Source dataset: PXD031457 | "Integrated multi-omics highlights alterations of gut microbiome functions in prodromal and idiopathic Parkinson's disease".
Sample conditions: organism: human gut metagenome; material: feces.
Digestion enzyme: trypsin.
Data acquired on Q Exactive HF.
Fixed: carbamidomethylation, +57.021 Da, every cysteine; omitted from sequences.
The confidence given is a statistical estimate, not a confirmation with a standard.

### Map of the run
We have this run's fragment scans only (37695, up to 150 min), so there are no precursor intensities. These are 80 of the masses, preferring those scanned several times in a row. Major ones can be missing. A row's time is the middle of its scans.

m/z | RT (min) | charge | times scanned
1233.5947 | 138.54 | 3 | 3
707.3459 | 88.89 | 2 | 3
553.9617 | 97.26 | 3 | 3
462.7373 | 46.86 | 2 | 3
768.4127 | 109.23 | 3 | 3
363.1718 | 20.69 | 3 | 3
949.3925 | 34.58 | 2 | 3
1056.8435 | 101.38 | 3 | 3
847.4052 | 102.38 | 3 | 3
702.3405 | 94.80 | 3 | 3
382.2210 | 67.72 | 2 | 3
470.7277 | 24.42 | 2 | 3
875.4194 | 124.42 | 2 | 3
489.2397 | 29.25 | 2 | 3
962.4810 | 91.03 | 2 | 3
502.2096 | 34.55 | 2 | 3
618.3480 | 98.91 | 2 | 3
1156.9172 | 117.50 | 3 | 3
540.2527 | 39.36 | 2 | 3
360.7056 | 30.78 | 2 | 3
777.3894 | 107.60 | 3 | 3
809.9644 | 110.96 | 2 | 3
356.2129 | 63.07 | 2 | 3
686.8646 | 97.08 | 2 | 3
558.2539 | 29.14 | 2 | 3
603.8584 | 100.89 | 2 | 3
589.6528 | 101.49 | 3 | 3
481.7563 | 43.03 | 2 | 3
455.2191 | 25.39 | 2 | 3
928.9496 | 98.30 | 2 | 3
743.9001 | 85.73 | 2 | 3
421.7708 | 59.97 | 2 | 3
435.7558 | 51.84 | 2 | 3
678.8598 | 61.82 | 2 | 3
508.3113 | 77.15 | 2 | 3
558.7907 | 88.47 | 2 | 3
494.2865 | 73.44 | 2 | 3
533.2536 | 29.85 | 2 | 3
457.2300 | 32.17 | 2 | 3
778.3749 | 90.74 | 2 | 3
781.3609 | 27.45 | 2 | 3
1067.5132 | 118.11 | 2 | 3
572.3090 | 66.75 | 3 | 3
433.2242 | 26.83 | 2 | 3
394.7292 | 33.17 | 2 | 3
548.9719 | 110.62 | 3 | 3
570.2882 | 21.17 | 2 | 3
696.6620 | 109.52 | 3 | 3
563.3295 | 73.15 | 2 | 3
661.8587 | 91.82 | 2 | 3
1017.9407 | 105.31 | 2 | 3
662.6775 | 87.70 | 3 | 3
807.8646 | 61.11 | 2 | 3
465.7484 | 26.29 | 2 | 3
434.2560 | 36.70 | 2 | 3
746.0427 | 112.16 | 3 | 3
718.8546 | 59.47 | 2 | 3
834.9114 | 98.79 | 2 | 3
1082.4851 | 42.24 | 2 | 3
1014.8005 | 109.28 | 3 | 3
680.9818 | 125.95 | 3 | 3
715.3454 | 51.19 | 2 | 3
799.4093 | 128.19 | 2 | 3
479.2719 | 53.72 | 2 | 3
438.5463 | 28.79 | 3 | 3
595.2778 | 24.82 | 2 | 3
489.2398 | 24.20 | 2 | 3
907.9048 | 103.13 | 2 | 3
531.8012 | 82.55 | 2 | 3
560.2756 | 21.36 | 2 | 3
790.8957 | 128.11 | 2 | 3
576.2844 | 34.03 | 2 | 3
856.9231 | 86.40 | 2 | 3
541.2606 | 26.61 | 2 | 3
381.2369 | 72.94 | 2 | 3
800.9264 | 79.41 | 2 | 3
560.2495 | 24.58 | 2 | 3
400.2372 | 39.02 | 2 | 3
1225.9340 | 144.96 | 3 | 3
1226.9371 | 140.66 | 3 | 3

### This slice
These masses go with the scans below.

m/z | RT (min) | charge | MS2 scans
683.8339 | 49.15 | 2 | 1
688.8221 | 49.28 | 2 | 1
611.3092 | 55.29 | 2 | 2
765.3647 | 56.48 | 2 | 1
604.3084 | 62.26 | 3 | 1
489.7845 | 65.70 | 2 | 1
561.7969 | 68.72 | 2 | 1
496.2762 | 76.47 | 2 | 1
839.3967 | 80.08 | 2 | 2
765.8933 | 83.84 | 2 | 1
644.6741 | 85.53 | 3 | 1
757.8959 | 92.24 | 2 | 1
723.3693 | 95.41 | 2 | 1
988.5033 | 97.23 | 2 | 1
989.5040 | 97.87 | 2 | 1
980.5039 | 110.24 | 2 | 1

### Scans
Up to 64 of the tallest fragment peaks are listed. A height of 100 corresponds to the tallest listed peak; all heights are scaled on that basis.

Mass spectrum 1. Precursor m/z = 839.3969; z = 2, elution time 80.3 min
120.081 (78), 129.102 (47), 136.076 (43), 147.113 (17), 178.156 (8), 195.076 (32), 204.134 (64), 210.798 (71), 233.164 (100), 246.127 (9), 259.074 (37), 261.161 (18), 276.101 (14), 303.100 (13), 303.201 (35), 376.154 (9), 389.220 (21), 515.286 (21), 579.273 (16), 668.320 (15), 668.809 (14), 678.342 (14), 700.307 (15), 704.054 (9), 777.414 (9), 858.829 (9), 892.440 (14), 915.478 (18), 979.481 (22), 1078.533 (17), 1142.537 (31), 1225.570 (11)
What it could be:
* FIQM[Oxidation]YSDVVM[Oxidation]EVGK | secure
Fragment ions: 233.164 [a2] | 120.081 [imm. F] | 204.134 [y2] | 129.102 [y1-18] | 136.076 [imm. Y] | 303.201 [y3] | 1142.537 [y10] | 979.481 [y9] | 389.220 [b3] | 261.161 [b2] | 915.478 [y9-64] | 147.113 [y1] | 1078.533 [y10-64] | 579.273 [y5] | 700.307 [y12-18^2] | 276.101 [internal QM[Oxidation]] | 892.440 [y8] | 678.342 [y6] | 1225.570 [y11-64] | 777.414 [y7] | 376.154 [internal VM[Oxidation]E]

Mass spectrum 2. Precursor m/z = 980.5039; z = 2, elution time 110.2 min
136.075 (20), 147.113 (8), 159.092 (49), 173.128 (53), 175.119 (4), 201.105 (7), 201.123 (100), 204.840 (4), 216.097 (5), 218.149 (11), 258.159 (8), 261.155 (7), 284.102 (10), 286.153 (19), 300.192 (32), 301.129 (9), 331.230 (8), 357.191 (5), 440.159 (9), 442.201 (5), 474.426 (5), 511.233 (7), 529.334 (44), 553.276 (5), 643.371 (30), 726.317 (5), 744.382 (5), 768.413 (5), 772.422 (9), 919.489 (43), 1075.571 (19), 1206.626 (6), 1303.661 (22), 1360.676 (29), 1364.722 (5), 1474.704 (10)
What it could be:
* TVVWNGPMGVFENPTLAK | secure
Fragment ions: 201.123 [b2] | 173.128 [a2] | 159.092 [imm. W] | 529.334 [y5] | 919.489 [y8] | 300.192 [b3] | 643.371 [y6] | 1360.676 [y13] | 1303.661 [y12] | 1075.571 [y10] | 286.153 [internal VW] | 218.149 [y2] | 772.422 [y7] | 301.129 [internal WN] | 147.113 [y1] | 258.159 [internal VW-28] | 331.230 [y3] | 1206.626 [y11]

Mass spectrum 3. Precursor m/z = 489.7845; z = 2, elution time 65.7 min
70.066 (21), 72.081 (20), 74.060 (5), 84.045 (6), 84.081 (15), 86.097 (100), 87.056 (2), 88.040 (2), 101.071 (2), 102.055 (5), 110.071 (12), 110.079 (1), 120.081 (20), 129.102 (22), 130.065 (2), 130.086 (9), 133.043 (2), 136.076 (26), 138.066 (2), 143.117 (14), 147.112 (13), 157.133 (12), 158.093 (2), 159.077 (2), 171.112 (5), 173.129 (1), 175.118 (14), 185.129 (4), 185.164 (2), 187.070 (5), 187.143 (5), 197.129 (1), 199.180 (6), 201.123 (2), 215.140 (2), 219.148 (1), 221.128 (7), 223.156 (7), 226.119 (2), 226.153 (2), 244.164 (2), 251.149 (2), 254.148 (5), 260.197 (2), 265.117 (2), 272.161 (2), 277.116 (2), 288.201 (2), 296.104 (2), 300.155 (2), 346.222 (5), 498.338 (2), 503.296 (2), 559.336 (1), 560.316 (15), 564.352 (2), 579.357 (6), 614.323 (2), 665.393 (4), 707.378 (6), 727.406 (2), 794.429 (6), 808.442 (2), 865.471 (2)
What it could be:
* LAETYLLR | secure
Fragment ions: 86.097 [imm. L/I] | 136.076 [imm. Y] | 175.118 [y1] | 157.133 [a2] | 794.429 [y6] | 84.045 [imm. E-18] | 74.060 [imm. T] | 102.055 [imm. E] | 185.129 [b2] | 665.393 [y5] | 158.093 [y1-17] | 564.352 [y4] | 288.201 [y2] | 865.471 [y7]

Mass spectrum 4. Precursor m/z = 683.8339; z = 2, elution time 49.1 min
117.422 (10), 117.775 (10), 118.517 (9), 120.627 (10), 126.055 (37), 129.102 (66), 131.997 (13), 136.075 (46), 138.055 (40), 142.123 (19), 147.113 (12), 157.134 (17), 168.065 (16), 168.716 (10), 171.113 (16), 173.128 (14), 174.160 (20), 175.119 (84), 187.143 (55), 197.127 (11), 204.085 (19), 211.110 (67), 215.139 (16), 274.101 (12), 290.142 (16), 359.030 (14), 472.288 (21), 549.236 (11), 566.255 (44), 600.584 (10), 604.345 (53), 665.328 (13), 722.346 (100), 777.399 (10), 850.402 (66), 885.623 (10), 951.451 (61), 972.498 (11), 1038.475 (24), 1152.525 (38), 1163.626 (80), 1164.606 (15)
What it could be:
* LTNSTQGVFEDR | secure
Fragment ions: 722.346 [y6] | 175.119 [y1] | 850.402 [y7] | 951.451 [y8] | 187.143 [a2] | 566.255 [y4] | 1152.525 [y10] | 1038.475 [y9] | 290.142 [y2] | 215.139 [b2] | 665.328 [y5] | 197.127 [b2-18]

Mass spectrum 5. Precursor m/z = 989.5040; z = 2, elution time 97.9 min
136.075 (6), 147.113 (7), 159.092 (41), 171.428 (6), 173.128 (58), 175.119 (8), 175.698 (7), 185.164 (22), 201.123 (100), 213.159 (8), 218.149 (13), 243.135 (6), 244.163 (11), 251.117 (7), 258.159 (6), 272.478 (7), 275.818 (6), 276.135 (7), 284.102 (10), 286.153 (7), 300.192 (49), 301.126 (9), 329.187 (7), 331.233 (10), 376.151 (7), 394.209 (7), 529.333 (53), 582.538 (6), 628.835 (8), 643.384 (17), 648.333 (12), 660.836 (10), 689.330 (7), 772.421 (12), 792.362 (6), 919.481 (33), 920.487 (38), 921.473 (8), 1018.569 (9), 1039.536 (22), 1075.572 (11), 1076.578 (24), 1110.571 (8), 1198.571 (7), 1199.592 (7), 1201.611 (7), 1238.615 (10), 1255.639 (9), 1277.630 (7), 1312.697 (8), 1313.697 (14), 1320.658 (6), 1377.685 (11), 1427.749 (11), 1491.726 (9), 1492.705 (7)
What it could be:
* TVVWNGPM[Oxidation]GVFENPTLAK with an M+2 precursor | probable
Fragment ions: 201.123 [b2] | 173.128 [a2] | 529.333 [y5] | 300.192 [b3] | 159.092 [imm. W] | 920.487 [y8+i] | 919.481 [y8] | 1076.578 [y10+i] | 643.384 [y6] | 218.149 [y2] | 772.421 [y7] | 1075.572 [y10] | 331.233 [y3] | 286.153 [internal VW] | 147.113 [y1] | 258.159 [internal VW-28]

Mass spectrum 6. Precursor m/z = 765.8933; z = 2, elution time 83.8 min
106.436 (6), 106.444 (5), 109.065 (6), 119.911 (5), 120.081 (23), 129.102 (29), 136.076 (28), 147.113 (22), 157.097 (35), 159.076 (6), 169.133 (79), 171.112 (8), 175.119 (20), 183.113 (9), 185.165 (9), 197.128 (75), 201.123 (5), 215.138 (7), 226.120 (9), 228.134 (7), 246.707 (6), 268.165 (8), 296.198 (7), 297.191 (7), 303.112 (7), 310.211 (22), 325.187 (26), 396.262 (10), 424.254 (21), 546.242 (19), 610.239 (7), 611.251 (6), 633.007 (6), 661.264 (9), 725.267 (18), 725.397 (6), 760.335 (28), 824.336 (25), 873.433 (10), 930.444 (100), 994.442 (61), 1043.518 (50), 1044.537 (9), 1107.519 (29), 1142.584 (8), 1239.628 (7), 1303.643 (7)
What it could be:
* VGAPVIGLVDCAGM[Oxidation]R | secure
Fragment ions: 930.444 [y9-64] | 994.442 [y9] | 157.097 [b2] | 1107.519 [y10] | 129.102 [a2] | 760.335 [y7-64] | 325.187 [b4] | 824.336 [y7] | 310.211 [internal PVI] | 424.254 [b5] | 175.119 [y1] | 546.242 [y5-64] | 725.267 [y6] | 396.262 [a5] | 226.120 [internal GAP] | 268.165 [internal APV] | 297.191 [a4] | 610.239 [y5] | 1303.643 [y12] | 228.134 [b3]

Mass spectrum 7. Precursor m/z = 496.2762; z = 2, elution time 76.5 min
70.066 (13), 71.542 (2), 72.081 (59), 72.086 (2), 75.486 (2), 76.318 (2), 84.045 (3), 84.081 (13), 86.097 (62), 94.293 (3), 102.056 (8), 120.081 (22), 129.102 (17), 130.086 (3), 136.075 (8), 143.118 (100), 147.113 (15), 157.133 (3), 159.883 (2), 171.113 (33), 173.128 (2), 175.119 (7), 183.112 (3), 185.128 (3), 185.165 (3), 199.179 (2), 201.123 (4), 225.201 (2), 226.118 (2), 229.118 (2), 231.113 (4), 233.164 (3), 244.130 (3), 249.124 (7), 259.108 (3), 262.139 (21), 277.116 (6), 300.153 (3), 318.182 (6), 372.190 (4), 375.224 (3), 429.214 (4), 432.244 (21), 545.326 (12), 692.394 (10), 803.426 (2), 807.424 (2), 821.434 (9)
What it could be:
* AVEFLGLDK | secure
Fragment ions: 143.118 [a2] | 86.097 [imm. L/I] | 72.081 [imm. V] | 171.113 [b2] | 120.081 [imm. F] | 262.139 [y2] | 432.244 [y4] | 129.102 [y1-18] | 147.113 [y1] | 84.081 [imm. K-17] | 545.326 [y5] | 692.394 [y6] | 821.434 [y7] | 102.056 [imm. E] | 249.124 [internal EF-28] | 277.116 [internal EF] | 318.182 [internal FLG] | 429.214 [b4-18] | 201.123 [internal VE-28] | 130.086 [y1-17] | 375.224 [y3] | 300.153 [b3] | 259.108 [internal EF-18] | 84.045 [imm. E-18] | 244.130 [y2-18] | 229.118 [internal VE] | 803.426 [y7-18]

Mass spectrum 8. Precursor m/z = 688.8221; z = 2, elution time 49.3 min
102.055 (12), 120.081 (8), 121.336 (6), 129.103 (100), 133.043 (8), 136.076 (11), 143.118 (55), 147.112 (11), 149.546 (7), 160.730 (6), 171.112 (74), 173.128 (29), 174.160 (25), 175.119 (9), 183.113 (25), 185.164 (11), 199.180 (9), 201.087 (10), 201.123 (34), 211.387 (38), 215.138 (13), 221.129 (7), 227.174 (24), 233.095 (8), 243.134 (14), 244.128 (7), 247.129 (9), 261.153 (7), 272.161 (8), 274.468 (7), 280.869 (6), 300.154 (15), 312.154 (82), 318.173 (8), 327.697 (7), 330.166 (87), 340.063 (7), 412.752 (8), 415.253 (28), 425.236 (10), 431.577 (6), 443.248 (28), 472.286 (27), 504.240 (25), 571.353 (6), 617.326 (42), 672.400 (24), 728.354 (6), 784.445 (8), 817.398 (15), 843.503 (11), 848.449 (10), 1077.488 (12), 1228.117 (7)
What it could be:
* VAEMEAELGEGNK | secure
Fragment ions: 129.103 [y1-18] | 171.112 [b2] | 143.118 [a2] | 617.326 [y6] | 504.240 [y5] | 300.154 [b3] | 817.398 [y8] | 1077.488 [y10] | 102.055 [imm. E] | 147.112 [y1] | 318.173 [y3] | 272.161 [a3] | 244.128 [y2-17] | 261.153 [y2] | 728.354 [y7-18]

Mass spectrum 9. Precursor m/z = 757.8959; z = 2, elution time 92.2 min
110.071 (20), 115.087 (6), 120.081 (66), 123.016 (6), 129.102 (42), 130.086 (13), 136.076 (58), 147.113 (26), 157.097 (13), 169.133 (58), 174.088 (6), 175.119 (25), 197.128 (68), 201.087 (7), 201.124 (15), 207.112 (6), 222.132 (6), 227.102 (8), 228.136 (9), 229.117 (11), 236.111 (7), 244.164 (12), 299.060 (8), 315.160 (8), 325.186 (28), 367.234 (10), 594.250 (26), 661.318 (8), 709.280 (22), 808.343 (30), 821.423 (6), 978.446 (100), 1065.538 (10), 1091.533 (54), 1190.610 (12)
Relative to scan 6, this peptide measures about 15.99 Da lighter. Shared peaks include that scan's b2, b3, b4 and y1. Moved by the same mass: that scan's y5 to 594.250, y6 to 709.280, y7 to 808.343, y9 to 978.446, y10 to 1091.533.
What it could be:
* VGAPVIGLVDCAGMR | secure
Fragment ions: 978.446 [y9] | 197.128 [internal PV] | 169.133 [internal PV-28] | 1091.533 [y10] | 129.102 [a2] | 808.343 [y7] | 325.186 [b4] | 594.250 [y5] | 175.119 [y1] | 709.280 [y6] | 157.097 [b2] | 1190.610 [y11] | 367.234 [internal PVIG] | 228.136 [b3]

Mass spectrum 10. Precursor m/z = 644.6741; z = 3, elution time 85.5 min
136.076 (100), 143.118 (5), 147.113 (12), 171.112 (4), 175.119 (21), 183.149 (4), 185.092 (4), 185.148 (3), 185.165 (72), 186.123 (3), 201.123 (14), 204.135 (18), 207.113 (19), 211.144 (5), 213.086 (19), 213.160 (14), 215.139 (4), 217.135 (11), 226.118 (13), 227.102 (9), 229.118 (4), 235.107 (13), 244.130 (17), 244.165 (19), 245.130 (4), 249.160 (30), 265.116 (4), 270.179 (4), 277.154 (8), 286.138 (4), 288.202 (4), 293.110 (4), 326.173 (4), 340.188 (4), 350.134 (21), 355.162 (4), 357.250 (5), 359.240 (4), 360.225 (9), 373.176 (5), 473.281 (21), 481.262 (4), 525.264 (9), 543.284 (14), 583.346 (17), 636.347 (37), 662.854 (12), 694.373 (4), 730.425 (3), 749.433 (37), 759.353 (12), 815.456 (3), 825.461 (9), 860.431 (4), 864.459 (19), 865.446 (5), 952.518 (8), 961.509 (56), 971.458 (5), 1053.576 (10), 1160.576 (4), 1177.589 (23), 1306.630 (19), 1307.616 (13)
What it could be:
* VIGLDKESEPDIYNAIR | secure
Fragment ions: 136.076 [imm. Y] | 185.165 [a2] | 961.509 [y8] | 636.347 [y5] | 749.433 [y6] | 249.160 [internal IY-28] | 1177.589 [y10] | 473.281 [y4] | 175.119 [y1] | 213.086 [internal PD] | 864.459 [y7] | 1306.630 [y11] | 244.130 [internal DK] | 201.123 [internal LD-28] | 213.160 [b2] | 227.102 [internal EP] | 277.154 [internal IY] | 143.118 [internal IG-28] | 288.202 [y2] | 185.092 [internal PD-28] | 286.138 [internal GLD] | 229.118 [internal LD] | 359.240 [y3] | 860.431 [y15^2] | 270.179 [b3] | 481.262 [y8^2] | 171.112 [internal IG] | 326.173 [internal PDI]

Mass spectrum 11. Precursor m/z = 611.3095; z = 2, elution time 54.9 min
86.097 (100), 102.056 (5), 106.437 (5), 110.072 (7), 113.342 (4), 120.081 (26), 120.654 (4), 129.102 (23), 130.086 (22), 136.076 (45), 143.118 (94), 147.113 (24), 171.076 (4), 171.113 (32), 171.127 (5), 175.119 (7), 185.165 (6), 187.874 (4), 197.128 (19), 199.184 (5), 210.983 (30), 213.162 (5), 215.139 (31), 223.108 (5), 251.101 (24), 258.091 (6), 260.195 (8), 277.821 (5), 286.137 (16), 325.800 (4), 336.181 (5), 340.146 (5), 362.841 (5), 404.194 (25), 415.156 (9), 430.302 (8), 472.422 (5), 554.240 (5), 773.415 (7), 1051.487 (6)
What it could be:
* GLDYNNDAVIK | secure
Fragment ions: 86.097 [imm. L/I] | 143.118 [a2] | 136.076 [imm. Y] | 171.113 [b2] | 147.113 [y1] | 129.102 [y1-18] | 130.086 [y1-17] | 286.137 [b3] | 415.156 [internal NNDA] | 260.195 [y2] | 430.302 [y4] | 773.415 [y7] | 1051.487 [y9]

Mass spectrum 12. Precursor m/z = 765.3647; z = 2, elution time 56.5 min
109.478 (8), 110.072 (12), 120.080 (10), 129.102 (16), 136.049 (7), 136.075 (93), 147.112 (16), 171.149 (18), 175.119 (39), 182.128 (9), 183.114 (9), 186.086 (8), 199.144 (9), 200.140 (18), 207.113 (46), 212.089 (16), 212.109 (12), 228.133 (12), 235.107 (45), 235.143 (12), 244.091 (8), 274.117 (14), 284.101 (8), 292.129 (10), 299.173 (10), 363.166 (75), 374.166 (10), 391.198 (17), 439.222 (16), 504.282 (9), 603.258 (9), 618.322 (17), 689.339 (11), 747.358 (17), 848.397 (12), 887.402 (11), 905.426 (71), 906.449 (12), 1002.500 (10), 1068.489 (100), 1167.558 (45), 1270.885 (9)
What it could be:
* AYQVYGTENISER | secure
Fragment ions: 1068.489 [y9] | 136.075 [imm. Y] | 363.166 [b3] | 905.426 [y8] | 207.113 [a2] | 1167.558 [y10] | 235.107 [b2] | 175.119 [y1] | 200.140 [internal QV-28] | 747.358 [y6] | 391.198 [y3] | 618.322 [y5] | 228.133 [internal QV] | 848.397 [y7] | 292.129 [internal YQ] | 374.166 [y3-17] | 504.282 [y4] | 244.091 [internal EN]

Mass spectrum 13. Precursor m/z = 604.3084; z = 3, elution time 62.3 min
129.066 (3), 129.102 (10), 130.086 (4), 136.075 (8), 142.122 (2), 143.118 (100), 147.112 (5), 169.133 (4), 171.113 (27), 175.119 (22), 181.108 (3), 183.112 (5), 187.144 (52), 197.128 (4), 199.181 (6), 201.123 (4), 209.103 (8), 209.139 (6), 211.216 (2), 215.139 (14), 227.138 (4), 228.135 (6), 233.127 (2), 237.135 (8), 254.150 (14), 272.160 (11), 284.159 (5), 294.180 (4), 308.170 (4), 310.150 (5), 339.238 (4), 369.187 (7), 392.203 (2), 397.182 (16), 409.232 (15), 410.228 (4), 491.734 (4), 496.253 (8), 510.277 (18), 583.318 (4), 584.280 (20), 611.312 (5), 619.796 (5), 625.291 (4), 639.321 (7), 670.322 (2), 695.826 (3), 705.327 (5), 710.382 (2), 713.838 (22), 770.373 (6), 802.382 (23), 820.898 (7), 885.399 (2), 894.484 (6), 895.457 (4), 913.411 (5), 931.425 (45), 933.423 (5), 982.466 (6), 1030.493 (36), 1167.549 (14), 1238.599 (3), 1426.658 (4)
What it could be:
* GITISTAHVEYETPHR | secure
Fragment ions: 143.118 [a2] | 187.144 [internal IT-28] | 931.425 [y7] | 1030.493 [y8] | 171.113 [b2] | 802.382 [y6] | 175.119 [y1] | 713.838 [y12^2] | 584.280 [y9^2] | 510.277 [y4] | 397.182 [internal STAH] | 409.232 [y3] | 254.150 [b3-18] | 1167.549 [y9] | 215.139 [internal IT] | 272.160 [b3] | 136.075 [imm. Y] | 237.135 [internal HV] | 209.103 [internal AH] | 820.898 [y14^2] | 639.321 [y5] | 209.139 [internal HV-28] | 770.373 [y13^2] | 310.150 [internal TAH] | 705.327 [y12-17^2] | 913.411 [y7-18] | 183.112 [internal IS-18] | 619.796 [y10^2] | 197.128 [internal IT-18] | 1426.658 [y12] | 201.123 [internal IS] | 308.170 [internal AHV] | 1238.599 [y10] | 181.108 [internal AH-28] | 392.203 [y3-17] | 670.322 [y11^2]

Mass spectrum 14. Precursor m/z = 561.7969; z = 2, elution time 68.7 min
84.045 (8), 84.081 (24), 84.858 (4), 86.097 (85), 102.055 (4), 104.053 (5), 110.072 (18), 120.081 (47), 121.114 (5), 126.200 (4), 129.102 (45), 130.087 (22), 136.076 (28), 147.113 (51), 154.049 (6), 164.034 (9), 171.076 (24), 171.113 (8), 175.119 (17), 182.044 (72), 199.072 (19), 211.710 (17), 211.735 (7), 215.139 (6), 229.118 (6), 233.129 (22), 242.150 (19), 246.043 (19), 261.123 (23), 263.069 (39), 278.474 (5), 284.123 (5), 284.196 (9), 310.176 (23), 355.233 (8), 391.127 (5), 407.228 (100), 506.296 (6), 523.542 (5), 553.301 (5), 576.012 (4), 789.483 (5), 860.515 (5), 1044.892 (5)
What it could be:
* DM[Oxidation]AGLLVPYK | secure
Fragment ions: 407.228 [y3] | 86.097 [imm. L/I] | 147.113 [y1] | 129.102 [y1-18] | 263.069 [b2] | 136.076 [imm. Y] | 84.081 [imm. K-17] | 310.176 [y2] | 261.123 [internal PY] | 233.129 [internal PY-28] | 130.087 [y1-17] | 199.072 [b2-64] | 242.150 [internal AGL] | 284.196 [internal GLL] | 355.233 [internal AGLL] | 171.113 [internal GL] | 506.296 [y4] | 391.127 [b4] | 789.483 [y7] | 860.515 [y8] | 104.053 [imm. M]

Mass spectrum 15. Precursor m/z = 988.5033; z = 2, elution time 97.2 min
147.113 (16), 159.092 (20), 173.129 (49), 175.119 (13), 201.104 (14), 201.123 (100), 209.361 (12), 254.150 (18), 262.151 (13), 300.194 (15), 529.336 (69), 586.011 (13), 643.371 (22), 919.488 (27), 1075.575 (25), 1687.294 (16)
Compared with scan 2, the neutral mass is about 16.00 Da heavier. Shared peaks include scan 2's b2, b3, y1, y5, y6, y8 and y10.
What it could be:
* TVVWNGPM[Oxidation]GVFENPTLAK | probable
Fragment ions: 201.123 [b2] | 529.336 [y5] | 173.129 [a2] | 919.488 [y8] | 1075.575 [y10] | 643.371 [y6] | 159.092 [imm. W] | 147.113 [y1] | 300.194 [b3]

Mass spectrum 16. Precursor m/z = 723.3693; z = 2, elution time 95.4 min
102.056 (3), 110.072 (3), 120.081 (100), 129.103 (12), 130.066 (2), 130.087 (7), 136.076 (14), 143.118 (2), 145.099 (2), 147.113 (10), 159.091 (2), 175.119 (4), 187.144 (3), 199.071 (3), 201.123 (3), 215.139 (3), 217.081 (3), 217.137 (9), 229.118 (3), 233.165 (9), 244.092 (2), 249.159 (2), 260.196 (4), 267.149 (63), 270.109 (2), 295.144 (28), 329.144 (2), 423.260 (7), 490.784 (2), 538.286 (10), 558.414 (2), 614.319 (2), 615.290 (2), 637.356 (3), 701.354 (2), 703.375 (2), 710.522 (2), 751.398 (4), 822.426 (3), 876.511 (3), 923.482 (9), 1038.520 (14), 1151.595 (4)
What it could be:
* FFIDTANVDYIK | secure
Fragment ions: 120.081 [imm. F] | 267.149 [a2] | 295.144 [b2] | 136.076 [imm. Y] | 129.103 [y1-18] | 538.286 [y4] | 147.113 [y1] | 923.482 [y8] | 423.260 [y3] | 130.087 [y1-17] | 751.398 [y6] | 1151.595 [y10] | 260.196 [y2] | 199.071 [internal DT-18] | 201.123 [internal ID-28] | 637.356 [y5] | 229.118 [internal ID] | 217.081 [internal DT] | 329.144 [internal NVD]

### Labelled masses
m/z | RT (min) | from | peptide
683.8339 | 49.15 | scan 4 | LTNSTQGVFEDR
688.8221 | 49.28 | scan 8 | VAEMEAELGEGNK
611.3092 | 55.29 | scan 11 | GLDYNNDAVIK
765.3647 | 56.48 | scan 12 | AYQVYGTENISER
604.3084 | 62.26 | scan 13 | GITISTAHVEYETPHR
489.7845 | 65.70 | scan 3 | LAETYLLR
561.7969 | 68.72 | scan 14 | DM[Oxidation]AGLLVPYK
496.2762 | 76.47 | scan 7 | AVEFLGLDK
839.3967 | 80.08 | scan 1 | FIQM[Oxidation]YSDVVM[Oxidation]EVGK
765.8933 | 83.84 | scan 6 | VGAPVIGLVDCAGM[Oxidation]R
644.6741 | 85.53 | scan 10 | VIGLDKESEPDIYNAIR
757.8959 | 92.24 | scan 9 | VGAPVIGLVDCAGMR
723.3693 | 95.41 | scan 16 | FFIDTANVDYIK
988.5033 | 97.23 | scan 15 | TVVWNGPM[Oxidation]GVFENPTLAK
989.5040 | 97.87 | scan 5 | TVVWNGPM[Oxidation]GVFENPTLAK with an M+2 precursor
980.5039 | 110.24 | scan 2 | TVVWNGPMGVFENPTLAK